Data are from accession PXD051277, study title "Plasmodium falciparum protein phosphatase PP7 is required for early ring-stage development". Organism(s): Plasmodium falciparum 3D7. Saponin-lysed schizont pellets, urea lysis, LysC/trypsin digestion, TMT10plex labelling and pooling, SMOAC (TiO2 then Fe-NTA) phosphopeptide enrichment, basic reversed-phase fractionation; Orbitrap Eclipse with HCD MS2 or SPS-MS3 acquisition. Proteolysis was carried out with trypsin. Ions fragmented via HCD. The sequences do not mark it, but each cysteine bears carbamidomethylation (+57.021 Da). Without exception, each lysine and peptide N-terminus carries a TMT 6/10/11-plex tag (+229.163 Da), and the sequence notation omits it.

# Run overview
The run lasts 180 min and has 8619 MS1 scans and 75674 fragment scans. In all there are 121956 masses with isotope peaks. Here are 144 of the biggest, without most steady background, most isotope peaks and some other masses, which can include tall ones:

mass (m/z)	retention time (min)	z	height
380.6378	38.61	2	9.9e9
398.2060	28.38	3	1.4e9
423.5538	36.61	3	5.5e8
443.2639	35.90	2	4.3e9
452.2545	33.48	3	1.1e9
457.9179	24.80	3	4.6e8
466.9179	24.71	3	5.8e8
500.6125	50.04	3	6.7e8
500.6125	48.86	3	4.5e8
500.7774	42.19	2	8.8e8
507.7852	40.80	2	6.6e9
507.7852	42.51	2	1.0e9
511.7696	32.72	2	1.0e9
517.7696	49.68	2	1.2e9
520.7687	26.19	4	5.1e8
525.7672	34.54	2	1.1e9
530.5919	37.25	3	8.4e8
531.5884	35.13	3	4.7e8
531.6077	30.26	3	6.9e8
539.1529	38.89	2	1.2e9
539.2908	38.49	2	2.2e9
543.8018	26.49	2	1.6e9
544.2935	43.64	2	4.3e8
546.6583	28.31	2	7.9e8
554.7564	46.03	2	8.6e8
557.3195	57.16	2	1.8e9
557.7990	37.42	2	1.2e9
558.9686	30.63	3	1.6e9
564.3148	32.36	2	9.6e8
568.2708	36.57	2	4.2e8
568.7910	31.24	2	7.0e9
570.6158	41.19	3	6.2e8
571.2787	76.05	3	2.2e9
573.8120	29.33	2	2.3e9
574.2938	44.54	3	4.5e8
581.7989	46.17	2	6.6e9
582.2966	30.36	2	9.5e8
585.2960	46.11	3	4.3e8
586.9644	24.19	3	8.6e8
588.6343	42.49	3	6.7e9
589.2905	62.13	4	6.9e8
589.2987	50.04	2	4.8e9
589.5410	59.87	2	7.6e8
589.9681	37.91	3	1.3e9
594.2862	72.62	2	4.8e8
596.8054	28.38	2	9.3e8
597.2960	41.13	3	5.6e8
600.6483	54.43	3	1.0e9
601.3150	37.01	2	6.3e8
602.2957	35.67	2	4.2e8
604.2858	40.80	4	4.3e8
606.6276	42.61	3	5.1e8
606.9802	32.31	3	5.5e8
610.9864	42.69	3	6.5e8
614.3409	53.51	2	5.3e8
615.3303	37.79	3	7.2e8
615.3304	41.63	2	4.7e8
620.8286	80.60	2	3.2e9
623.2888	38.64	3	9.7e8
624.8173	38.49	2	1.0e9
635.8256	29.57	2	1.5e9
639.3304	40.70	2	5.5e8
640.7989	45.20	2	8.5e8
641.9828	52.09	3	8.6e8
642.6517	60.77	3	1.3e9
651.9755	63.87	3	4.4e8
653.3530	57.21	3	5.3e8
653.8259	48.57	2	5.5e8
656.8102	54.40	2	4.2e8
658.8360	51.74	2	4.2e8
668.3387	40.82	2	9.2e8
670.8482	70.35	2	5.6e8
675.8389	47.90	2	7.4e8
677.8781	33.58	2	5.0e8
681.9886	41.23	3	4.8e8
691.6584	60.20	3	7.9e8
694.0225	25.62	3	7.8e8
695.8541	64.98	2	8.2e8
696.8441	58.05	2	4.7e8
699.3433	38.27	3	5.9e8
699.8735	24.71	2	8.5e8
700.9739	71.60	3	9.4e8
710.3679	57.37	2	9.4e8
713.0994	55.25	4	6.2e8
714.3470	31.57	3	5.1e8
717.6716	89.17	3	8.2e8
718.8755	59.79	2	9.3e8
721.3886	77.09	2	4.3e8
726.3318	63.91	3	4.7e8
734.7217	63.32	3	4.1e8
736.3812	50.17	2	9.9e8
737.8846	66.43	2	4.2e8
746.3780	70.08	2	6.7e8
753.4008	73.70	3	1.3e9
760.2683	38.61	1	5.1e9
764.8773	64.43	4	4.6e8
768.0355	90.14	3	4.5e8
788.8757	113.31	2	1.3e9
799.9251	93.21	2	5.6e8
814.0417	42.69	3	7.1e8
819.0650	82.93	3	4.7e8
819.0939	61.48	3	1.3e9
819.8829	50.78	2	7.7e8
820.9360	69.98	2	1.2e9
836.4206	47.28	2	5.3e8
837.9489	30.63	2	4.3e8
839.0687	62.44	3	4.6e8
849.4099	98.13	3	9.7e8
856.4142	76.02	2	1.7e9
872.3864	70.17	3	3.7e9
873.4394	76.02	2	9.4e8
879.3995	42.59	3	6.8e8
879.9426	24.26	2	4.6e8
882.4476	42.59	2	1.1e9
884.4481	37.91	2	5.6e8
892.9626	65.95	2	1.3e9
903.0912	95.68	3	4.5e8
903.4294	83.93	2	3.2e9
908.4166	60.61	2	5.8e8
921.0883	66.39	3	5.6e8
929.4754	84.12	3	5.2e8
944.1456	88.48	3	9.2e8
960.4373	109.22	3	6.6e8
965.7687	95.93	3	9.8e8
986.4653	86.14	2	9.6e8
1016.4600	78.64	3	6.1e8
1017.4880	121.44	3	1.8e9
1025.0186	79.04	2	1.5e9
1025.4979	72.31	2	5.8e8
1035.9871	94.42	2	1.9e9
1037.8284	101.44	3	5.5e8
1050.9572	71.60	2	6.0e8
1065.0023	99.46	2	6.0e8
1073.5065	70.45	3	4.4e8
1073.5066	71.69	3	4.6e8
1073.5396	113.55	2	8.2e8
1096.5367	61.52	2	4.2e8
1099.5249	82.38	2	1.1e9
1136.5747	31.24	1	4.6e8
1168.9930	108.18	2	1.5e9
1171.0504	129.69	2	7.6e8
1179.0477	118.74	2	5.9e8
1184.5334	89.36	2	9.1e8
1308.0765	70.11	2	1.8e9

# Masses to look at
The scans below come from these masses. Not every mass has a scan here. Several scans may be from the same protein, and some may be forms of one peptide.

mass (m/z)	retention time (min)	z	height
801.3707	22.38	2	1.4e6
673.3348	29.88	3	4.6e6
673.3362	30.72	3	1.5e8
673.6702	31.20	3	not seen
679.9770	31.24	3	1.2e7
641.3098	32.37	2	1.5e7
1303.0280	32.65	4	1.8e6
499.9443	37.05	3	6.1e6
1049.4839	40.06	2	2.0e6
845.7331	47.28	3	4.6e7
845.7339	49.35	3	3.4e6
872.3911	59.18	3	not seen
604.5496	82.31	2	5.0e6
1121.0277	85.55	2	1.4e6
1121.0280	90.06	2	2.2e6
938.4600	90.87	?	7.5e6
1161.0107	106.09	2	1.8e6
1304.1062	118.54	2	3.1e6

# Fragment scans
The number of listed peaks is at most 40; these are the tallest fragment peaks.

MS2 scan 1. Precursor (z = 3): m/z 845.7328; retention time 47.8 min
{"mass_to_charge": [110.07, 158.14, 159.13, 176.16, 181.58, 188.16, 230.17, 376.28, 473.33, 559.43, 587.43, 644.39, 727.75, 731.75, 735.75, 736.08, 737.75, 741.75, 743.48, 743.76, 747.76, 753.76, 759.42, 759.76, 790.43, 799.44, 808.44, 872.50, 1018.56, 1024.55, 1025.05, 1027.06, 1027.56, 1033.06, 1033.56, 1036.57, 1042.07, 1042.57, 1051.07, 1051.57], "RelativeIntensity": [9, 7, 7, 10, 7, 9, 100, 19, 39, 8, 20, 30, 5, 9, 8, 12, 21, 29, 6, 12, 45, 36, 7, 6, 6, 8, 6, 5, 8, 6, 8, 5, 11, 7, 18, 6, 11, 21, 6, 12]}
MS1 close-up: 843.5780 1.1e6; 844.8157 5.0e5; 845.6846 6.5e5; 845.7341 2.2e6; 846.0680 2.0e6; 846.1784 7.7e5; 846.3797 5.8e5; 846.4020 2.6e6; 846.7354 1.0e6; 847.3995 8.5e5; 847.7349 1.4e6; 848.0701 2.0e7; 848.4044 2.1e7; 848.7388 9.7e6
Likeliest peptide: unidentified

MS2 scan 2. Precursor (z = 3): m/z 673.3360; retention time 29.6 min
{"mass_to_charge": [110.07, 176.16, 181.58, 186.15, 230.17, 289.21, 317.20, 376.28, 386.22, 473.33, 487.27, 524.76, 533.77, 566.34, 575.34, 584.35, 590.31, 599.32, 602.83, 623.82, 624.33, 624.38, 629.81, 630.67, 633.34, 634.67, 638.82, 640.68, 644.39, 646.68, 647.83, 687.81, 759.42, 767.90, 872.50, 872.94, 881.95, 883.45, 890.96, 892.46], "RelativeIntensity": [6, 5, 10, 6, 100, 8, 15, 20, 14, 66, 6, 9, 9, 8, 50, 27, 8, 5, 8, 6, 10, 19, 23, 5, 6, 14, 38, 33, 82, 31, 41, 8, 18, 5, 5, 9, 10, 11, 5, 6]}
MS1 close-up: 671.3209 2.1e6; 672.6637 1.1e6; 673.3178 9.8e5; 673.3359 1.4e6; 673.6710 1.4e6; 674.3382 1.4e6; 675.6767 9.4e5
Likeliest peptide: SS(ph)TGSSSSRLDGNPK
Confidence: medium
Next best: SSTGS(ph)SSSRLDGNPK (very low)
The doubt is over which residue is modified.
Protein: Prodrug activation and resistance esterase (PF3D7_0709700, Q8IBZ2)
Peak annotations (best match): 376.28 = y_1; 473.33 = y_2; 644.39 = y_4; 759.42 = y_5; 872.50 = y_6; 767.90 = y_13^2; 317.20 = b_1; 687.81 = b_11^2; 386.22 = b_2-H3PO4; 487.27 = b_3-H3PO4; 524.76 = b_9-H3PO4^2; 638.82 = b_11-H3PO4^2; 289.21 = a_1; 640.68 = precursor-H3PO4^3; 230.17 = tag ion

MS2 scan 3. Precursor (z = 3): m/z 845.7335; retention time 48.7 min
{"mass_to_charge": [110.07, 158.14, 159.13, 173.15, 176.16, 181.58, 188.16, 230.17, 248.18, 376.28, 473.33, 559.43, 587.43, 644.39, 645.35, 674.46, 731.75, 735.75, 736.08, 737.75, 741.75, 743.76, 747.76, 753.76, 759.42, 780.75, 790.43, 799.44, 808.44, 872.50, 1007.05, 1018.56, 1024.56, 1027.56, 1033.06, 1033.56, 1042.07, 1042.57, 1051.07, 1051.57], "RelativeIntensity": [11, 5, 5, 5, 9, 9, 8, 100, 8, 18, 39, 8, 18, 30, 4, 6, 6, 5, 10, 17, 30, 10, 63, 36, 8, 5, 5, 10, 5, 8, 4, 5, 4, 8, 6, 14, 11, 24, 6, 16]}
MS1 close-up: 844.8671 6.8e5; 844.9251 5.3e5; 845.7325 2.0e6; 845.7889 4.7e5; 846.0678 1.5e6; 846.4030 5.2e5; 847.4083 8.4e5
Likeliest peptide: KSS(ph)T(ph)GS(ph)SSSRLDGNPK
Confidence: very low
Next best: KSS(ph)TGSSS(ph)S(ph)RLDGNPK (very low); KSS(ph)TGSS(ph)S(ph)SRLDGNPK (very low); KSS(ph)TGS(ph)SSS(ph)RLDGNPK (very low)
The doubt is over which residue is modified.
Protein: Prodrug activation and resistance esterase (PF3D7_0709700, Q8IBZ2), if the peptide is right
Peak annotations (best match): 376.28 = y_1; 473.33 = y_2; 644.39 = y_4; 759.42 = y_5; 872.50 = y_6; 645.35 = y_10^2; 587.43 = b_1; 674.46 = b_2; 559.43 = a_1; 230.17 = tag ion

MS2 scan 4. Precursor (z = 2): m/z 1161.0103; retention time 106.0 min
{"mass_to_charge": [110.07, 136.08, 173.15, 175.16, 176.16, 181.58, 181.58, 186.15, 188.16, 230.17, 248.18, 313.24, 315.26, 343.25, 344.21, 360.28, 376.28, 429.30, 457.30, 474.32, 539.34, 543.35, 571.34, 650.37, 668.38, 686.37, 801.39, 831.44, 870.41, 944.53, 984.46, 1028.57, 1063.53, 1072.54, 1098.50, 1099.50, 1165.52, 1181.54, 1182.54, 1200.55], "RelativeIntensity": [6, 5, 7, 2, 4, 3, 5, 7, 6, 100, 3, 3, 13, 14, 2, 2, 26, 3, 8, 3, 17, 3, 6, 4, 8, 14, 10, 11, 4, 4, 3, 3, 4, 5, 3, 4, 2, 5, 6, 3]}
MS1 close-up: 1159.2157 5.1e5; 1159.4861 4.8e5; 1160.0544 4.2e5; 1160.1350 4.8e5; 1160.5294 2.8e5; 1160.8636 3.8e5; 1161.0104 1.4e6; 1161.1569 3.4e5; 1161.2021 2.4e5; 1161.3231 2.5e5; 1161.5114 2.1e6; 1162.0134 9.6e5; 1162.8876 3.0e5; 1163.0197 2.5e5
Likeliest peptide: LNNDDS(ph)NNT(ph)IYEYK
Confidence: high
Protein: DNA mismatch repair protein PMS1, putative (PF3D7_0726300, Q8IBJ3)
Peak annotations: 376.28 = y_1; 539.34 = y_2; 668.38 = y_3; 831.44 = y_4; 944.53 = y_5; 343.25 = b_1; 457.30 = b_2; 571.34 = b_3; 686.37 = b_4; 801.39 = b_5; 650.37 = y_3-H2O; 870.41 = b_6-H3PO4; 984.46 = b_7-H3PO4; 1098.50 = b_8-H3PO4; 315.26 = a_1; 429.30 = a_2; 543.35 = a_3; 136.08 = imm(Y); 230.17 = tag ion; 1099.50 = b_8-H3PO4 13C

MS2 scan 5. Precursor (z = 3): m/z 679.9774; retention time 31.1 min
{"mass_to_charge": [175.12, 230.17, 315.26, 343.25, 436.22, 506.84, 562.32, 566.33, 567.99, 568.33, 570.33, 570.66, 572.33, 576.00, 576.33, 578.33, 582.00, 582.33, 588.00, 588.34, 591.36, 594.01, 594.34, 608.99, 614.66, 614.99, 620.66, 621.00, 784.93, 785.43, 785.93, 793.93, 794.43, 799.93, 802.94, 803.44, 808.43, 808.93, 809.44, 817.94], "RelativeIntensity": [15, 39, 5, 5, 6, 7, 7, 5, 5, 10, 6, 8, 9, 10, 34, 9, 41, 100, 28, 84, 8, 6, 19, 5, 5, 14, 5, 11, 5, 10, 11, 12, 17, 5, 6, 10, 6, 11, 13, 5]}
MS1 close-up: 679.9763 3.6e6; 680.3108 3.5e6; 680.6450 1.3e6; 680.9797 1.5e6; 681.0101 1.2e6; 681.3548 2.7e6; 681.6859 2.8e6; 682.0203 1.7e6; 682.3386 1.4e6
Likeliest peptide: ISRKS(ph)S(ph)TGS(ph)SSSR
Confidence: very low
Next best: IS(ph)RKSST(ph)GS(ph)SSSR (very low); IS(ph)RKSS(ph)TGS(ph)SSSR (very low); ISRKS(ph)ST(ph)GS(ph)SSSR (very low)
The doubt is over which residue is modified.
Protein: Prodrug activation and resistance esterase (PF3D7_0709700, Q8IBZ2), if the peptide is right
Peak annotations (best match): 175.12 = y_1; 436.22 = y_4; 343.25 = b_1; 506.84 = b_5-H3PO4^2; 315.26 = a_1; 230.17 = tag ion

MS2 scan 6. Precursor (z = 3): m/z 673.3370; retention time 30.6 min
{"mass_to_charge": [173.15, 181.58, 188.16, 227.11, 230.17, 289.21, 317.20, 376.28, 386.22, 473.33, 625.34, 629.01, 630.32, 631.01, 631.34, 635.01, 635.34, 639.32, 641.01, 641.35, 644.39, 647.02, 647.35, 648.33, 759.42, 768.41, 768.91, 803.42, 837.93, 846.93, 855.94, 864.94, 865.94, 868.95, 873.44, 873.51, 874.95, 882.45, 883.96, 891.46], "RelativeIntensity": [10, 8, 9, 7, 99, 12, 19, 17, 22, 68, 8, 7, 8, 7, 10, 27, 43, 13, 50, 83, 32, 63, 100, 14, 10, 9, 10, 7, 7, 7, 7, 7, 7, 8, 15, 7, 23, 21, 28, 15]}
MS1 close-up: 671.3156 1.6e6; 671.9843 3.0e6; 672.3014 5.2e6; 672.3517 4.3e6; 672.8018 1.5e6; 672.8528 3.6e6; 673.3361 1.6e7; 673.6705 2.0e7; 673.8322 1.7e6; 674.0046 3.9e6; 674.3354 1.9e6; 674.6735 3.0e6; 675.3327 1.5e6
Likeliest peptide: SS(ph)TGSSSSRLDGNPK
Confidence: low
Next best: SSTGS(ph)SSSRLDGNPK (very low); SST(ph)GSSSSRLDGNPK (very low); SSTGSS(ph)SSRLDGNPK (very low)
The doubt is over which residue is modified.
Protein: Prodrug activation and resistance esterase (PF3D7_0709700, Q8IBZ2), if the peptide is right
Peak annotations (best match): 376.28 = y_1; 473.33 = y_2; 644.39 = y_4; 759.42 = y_5; 317.20 = b_1; 386.22 = b_2-H3PO4; 289.21 = a_1; 230.17 = tag ion

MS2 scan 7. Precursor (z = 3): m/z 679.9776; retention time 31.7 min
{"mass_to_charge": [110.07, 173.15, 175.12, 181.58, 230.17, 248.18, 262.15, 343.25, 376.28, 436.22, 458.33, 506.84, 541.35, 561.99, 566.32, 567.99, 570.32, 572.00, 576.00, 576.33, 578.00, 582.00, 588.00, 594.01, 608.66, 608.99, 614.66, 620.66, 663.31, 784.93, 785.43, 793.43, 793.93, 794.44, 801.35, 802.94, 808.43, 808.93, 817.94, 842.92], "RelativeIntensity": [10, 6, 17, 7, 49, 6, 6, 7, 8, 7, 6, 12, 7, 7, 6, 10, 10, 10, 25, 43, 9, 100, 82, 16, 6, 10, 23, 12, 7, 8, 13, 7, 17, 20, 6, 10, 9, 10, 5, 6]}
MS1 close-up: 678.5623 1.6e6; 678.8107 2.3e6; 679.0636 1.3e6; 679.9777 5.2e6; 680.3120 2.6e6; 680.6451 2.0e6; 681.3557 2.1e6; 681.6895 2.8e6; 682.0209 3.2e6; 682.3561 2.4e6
Likeliest peptide: ISRKS(ph)S(ph)TGS(ph)SSSR
Confidence: very low
Next best: IS(ph)RKSS(ph)TGS(ph)SSSR (very low); ISRKS(ph)S(ph)T(ph)GSSSSR (very low); IS(ph)RKSS(ph)T(ph)GSSSSR (very low)
The doubt is over which residue is modified.
Protein: Prodrug activation and resistance esterase (PF3D7_0709700, Q8IBZ2), if the peptide is right
Peak annotations (best match): 175.12 = y_1; 262.15 = y_2; 436.22 = y_4; 343.25 = b_1; 663.31 = y_7-H3PO4; 506.84 = b_5-H3PO4^2; 230.17 = tag ion

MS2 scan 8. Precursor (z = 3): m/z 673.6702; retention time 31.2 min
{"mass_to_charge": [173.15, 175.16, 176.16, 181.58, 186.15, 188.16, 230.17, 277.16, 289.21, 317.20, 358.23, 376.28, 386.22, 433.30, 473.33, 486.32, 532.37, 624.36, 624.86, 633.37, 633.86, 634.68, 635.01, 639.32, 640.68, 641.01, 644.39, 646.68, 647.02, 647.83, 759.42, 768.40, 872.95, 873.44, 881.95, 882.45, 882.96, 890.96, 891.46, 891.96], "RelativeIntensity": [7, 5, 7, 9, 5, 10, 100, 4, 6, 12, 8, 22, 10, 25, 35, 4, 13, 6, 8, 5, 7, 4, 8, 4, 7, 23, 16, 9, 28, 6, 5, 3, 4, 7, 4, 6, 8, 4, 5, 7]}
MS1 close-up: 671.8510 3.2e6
Likeliest peptide: SS(ph)TGSSSSRLDGNPK picked at isotope +1
Confidence: low
Next best: SSTGSS(ph)SSRLDGNPK picked at isotope +1 (very low); SSTGS(ph)SSSRLDGNPK picked at isotope +1 (very low); SST(ph)GSSSSRLDGNPK picked at isotope +1 (very low)
The doubt is over which residue is modified.
Protein: Prodrug activation and resistance esterase (PF3D7_0709700, Q8IBZ2), if the peptide is right
Peak annotations (best match): 376.28 = y_1; 473.33 = y_2; 644.39 = y_4; 759.42 = y_5; 317.20 = b_1; 386.22 = b_2-H3PO4; 289.21 = a_1; 640.68 = precursor-H3PO4^3; 230.17 = tag ion; 641.01 = precursor-H3PO4^3 13C

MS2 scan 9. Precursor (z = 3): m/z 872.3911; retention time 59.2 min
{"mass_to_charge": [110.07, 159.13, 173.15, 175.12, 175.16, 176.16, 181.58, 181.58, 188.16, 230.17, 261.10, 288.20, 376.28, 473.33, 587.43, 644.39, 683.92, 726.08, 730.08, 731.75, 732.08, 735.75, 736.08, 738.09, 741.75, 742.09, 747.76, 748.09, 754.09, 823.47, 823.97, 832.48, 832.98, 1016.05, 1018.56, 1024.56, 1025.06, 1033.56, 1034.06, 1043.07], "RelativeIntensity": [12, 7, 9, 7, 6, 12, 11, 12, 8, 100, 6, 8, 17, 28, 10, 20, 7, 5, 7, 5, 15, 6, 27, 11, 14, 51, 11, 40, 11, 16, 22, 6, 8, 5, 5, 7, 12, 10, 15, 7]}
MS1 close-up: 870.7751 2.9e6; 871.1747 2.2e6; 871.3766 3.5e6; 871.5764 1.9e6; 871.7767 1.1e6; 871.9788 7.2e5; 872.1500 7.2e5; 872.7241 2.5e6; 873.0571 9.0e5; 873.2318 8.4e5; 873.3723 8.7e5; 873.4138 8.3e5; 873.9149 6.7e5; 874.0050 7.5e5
Likeliest peptide: none found

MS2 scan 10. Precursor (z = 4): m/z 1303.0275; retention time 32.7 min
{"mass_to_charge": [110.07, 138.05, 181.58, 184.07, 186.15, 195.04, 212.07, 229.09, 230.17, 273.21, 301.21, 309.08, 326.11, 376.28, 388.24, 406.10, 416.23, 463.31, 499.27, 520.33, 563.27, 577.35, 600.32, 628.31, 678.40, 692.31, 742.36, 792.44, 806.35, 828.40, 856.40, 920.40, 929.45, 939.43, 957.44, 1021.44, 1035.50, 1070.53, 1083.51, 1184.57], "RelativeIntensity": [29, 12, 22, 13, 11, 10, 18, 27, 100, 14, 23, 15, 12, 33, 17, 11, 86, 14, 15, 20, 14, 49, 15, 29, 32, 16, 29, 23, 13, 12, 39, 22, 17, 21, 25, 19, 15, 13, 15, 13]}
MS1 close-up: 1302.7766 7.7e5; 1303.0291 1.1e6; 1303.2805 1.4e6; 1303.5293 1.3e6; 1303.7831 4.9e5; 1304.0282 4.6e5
Likeliest peptide: none found

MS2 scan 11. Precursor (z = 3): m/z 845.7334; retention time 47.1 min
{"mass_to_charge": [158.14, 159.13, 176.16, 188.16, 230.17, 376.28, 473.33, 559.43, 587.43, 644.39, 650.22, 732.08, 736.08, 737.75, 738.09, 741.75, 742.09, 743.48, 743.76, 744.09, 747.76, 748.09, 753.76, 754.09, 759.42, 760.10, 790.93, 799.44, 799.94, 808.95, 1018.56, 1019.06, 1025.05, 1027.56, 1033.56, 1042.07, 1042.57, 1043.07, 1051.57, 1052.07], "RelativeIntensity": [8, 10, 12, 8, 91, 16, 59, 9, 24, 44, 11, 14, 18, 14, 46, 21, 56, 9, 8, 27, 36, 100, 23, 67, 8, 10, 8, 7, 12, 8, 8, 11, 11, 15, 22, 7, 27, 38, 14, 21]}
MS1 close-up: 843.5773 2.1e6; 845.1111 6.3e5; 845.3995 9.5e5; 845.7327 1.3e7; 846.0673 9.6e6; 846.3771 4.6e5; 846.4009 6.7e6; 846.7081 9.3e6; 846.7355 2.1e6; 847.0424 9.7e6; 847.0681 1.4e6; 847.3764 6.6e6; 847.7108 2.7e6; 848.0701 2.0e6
Likeliest peptide: no reliable match

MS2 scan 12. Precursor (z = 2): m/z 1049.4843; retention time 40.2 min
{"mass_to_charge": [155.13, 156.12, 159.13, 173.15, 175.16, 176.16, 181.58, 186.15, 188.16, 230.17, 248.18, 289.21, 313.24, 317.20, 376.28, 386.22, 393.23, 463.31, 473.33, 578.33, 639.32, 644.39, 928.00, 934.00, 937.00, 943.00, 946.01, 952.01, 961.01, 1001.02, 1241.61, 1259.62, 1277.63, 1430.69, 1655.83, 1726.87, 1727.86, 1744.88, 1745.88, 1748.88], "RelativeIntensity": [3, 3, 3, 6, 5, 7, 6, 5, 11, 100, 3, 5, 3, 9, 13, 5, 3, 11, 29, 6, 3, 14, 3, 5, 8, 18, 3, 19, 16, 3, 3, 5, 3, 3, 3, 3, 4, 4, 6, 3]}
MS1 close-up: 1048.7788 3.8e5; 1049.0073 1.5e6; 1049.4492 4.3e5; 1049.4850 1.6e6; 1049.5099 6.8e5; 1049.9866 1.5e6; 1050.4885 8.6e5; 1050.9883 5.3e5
Likeliest peptide: SS(ph)TGS(ph)SSSRLDGNPK
Confidence: very low
Next best: SS(ph)TGSSSS(ph)RLDGNPK (very low); SS(ph)TGSS(ph)SSRLDGNPK (very low); SS(ph)TGSSS(ph)SRLDGNPK (very low)
The doubt is over which residue is modified.
Protein: Prodrug activation and resistance esterase (PF3D7_0709700, Q8IBZ2), if the peptide is right
Peak annotations (best match): 376.28 = y_1; 473.33 = y_2; 644.39 = y_4; 317.20 = b_1; 386.22 = b_2-H3PO4; 289.21 = a_1; 230.17 = tag ion

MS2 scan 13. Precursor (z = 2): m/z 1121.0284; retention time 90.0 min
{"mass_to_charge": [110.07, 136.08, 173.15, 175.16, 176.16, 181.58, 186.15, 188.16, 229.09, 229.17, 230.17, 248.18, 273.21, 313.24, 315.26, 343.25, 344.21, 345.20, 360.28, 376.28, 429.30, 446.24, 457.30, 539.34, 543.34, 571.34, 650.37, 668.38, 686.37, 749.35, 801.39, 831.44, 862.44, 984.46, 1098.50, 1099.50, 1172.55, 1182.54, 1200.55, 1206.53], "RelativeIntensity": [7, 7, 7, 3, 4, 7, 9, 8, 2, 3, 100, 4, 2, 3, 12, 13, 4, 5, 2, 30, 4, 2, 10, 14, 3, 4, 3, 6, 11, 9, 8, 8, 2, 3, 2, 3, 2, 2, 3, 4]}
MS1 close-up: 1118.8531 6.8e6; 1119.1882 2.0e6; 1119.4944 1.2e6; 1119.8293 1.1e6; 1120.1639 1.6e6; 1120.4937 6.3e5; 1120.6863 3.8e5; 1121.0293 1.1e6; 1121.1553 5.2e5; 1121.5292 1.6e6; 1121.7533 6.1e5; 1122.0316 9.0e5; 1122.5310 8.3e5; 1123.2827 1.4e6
Relative to scan 4, the neutral mass is about 79.96 Da lighter. Shared peaks include scan 4's b_2, b_3, b_4, b_5, y_1, y_2, y_3 and y_4.
Likeliest peptide: LNNDDS(ph)NNTIYEYK
Confidence: fairly high
Next best: LNNDDSNNT(ph)IYEYK (very low)
The doubt is over which residue is modified.
Protein: DNA mismatch repair protein PMS1, putative (PF3D7_0726300, Q8IBJ3)
Peak annotations (best match): 376.28 = y_1; 539.34 = y_2; 668.38 = y_3; 831.44 = y_4; 343.25 = b_1; 457.30 = b_2; 571.34 = b_3; 686.37 = b_4; 801.39 = b_5; 650.37 = y_3-H2O; 984.46 = b_7-H3PO4; 1098.50 = b_8-H3PO4; 315.26 = a_1; 429.30 = a_2; 543.34 = a_3; 229.09 = internal-NN; 136.08 = imm(Y); 230.17 = tag ion

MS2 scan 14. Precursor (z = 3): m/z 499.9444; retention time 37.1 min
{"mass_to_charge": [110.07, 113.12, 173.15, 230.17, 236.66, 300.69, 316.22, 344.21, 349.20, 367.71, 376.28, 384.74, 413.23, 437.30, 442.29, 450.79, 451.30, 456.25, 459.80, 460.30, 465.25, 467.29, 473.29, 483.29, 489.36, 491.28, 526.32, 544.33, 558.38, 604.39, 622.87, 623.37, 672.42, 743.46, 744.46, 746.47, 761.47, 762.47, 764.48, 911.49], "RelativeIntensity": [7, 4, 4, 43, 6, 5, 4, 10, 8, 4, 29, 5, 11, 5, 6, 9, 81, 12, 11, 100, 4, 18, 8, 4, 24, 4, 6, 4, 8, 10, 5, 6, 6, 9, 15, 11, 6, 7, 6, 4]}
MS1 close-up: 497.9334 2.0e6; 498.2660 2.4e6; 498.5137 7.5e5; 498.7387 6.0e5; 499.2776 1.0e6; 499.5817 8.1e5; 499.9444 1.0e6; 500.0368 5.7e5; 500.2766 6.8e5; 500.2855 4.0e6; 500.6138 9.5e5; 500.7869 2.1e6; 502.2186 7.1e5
Likeliest peptide: RNQS(ph)VDIK
Confidence: high
Protein: Erythrocyte membrane-associated antigen (PF3D7_0422200, Q8IFP4)
Peak annotations: 376.28 = y_1; 489.36 = y_2; 604.39 = y_3; 483.29 = b_2-NH3; 349.20 = b_4-H3PO4^2; 911.49 = b_6-H3PO4; 456.25 = b_6-H3PO4^2; 467.29 = precursor-H3PO4^3; 230.17 = tag ion

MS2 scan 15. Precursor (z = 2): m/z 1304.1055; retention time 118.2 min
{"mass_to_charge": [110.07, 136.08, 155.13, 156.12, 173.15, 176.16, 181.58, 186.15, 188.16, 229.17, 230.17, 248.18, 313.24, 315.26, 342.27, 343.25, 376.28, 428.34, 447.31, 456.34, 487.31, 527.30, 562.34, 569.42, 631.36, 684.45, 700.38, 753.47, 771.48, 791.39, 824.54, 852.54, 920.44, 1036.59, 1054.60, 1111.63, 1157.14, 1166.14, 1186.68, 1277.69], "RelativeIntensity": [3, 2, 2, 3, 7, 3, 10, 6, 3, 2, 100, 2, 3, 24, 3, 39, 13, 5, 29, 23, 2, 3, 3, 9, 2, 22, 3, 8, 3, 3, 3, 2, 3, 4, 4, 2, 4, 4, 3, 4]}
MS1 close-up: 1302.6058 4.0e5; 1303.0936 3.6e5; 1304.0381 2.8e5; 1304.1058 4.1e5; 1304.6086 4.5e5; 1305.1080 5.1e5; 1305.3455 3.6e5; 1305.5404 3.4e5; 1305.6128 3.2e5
Likeliest peptide: not identified

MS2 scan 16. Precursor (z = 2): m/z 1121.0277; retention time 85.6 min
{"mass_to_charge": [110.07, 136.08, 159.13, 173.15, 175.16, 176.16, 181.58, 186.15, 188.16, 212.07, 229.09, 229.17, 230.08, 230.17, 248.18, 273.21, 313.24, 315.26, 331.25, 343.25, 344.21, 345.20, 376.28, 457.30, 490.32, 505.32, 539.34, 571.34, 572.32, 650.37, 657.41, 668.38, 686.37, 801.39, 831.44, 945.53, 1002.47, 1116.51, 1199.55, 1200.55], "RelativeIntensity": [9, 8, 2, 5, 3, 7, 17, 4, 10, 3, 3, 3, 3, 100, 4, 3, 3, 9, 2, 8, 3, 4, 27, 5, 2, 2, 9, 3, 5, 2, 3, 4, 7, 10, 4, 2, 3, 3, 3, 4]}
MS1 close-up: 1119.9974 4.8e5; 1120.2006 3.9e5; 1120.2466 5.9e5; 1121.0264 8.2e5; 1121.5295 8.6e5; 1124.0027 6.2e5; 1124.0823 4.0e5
The same precursor as scan 13, but 4 min earlier. A modification may sit on another residue here, which would move the fragments between the two sites. Shared peaks include that scan's b_2, b_3, b_4, b_5, y_1, y_2, y_3 and y_4.
Likeliest peptide: LNNDDSNNT(ph)IYEYK
Confidence: fairly high
Protein: DNA mismatch repair protein PMS1, putative (PF3D7_0726300, Q8IBJ3)
Peak annotations: 376.28 = y_1; 539.34 = y_2; 668.38 = y_3; 831.44 = y_4; 343.25 = b_1; 457.30 = b_2; 571.34 = b_3; 686.37 = b_4; 801.39 = b_5; 1002.47 = b_7; 1116.51 = b_8; 650.37 = y_3-H2O; 1199.55 = b_9-H3PO4; 315.26 = a_1; 136.08 = imm(Y); 230.17 = tag ion; 1200.55 = b_9-H3PO4 13C

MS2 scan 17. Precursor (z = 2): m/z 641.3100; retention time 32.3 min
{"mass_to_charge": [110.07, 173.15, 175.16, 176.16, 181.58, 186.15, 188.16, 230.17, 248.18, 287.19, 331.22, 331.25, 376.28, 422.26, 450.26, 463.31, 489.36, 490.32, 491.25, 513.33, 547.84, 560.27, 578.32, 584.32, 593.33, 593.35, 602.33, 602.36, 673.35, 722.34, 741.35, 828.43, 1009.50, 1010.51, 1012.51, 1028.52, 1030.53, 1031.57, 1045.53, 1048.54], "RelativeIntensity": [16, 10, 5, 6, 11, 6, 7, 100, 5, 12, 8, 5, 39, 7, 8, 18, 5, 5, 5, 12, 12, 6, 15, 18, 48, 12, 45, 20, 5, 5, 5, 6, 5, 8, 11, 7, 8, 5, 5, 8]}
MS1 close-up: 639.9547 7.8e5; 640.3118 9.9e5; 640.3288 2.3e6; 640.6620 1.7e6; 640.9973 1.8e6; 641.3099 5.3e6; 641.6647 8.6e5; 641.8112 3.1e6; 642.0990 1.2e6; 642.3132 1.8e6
Likeliest peptide: GYSS(ph)DSK
Confidence: low
Next best: GYS(ph)SDSK (low)
The doubt is over which residue is modified.
Protein: Erythrocyte membrane-associated antigen (PF3D7_0422200, Q8IFP4)
Peak annotations (best match): 376.28 = y_1; 463.31 = y_2; 287.19 = b_1; 450.26 = b_2; 422.26 = a_2; 230.17 = tag ion

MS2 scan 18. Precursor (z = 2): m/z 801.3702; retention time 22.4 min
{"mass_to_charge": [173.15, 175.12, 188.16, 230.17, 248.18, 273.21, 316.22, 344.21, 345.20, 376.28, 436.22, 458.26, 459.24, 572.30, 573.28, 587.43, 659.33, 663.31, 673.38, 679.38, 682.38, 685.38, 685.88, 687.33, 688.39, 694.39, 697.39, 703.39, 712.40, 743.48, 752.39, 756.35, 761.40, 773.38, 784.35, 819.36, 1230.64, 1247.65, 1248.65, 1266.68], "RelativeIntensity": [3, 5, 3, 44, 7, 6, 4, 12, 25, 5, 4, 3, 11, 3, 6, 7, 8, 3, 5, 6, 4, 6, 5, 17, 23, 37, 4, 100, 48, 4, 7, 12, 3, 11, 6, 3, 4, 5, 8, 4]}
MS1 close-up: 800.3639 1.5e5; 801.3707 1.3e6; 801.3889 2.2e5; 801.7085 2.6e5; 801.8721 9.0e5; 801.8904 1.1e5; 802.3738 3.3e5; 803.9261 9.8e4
Likeliest peptide: KSS(ph)TGS(ph)SSSR
Confidence: very low
Next best: KS(ph)STGS(ph)SSSR (very low); KSS(ph)T(ph)GSSSSR (very low); KS(ph)ST(ph)GSSSSR (very low)
The doubt is over which residue is modified.
Protein: Prodrug activation and resistance esterase (PF3D7_0709700, Q8IBZ2), if the peptide is right
Peak annotations (best match): 175.12 = y_1; 436.22 = y_4; 587.43 = b_1; 663.31 = y_7-H3PO4; 743.48 = b_3-H3PO4; 752.39 = precursor-H3PO4^2; 230.17 = tag ion

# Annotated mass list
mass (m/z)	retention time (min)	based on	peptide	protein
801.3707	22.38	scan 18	KSS(ph)TGS(ph)SSSR (only a guess)	Prodrug activation and resistance esterase (Q8IBZ2), if the peptide is right
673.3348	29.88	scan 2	SS(ph)TGSSSSRLDGNPK (site uncertain)	Prodrug activation and resistance esterase (Q8IBZ2)
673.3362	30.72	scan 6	SS(ph)TGSSSSRLDGNPK (only a guess)	Prodrug activation and resistance esterase (Q8IBZ2), if the peptide is right
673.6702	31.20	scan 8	SS(ph)TGSSSSRLDGNPK picked at isotope +1 (only a guess)	Prodrug activation and resistance esterase (Q8IBZ2), if the peptide is right
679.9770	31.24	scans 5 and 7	ISRKS(ph)S(ph)TGS(ph)SSSR (only a guess)	Prodrug activation and resistance esterase (Q8IBZ2), if the peptide is right
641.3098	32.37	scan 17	GYSS(ph)DSK (site uncertain)	Erythrocyte membrane-associated antigen (Q8IFP4)
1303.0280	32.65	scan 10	unlabelled	-
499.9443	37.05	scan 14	RNQS(ph)VDIK	Erythrocyte membrane-associated antigen (Q8IFP4)
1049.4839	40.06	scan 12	SS(ph)TGS(ph)SSSRLDGNPK (only a guess)	Prodrug activation and resistance esterase (Q8IBZ2), if the peptide is right
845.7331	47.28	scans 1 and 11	unlabelled	-
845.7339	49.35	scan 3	KSS(ph)T(ph)GS(ph)SSSRLDGNPK (only a guess)	Prodrug activation and resistance esterase (Q8IBZ2), if the peptide is right
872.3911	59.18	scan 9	unlabelled	-
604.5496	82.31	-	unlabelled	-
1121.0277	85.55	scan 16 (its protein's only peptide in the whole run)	LNNDDSNNT(ph)IYEYK	DNA mismatch repair protein PMS1, putative (Q8IBJ3) (rests on one peptide)
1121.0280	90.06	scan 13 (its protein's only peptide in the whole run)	LNNDDS(ph)NNTIYEYK (site uncertain)	DNA mismatch repair protein PMS1, putative (Q8IBJ3) (rests on one peptide)
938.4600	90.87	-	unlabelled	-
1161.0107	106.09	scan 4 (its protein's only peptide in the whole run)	LNNDDS(ph)NNT(ph)IYEYK	DNA mismatch repair protein PMS1, putative (Q8IBJ3) (rests on one peptide)
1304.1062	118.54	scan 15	unlabelled	-

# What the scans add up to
- Scans 14 and 17: 2 peptides of Erythrocyte membrane-associated antigen (PF3D7_0422200, Q8IFP4). These scans cover residues 170-176 and 1883-1890 of its 4261 residues.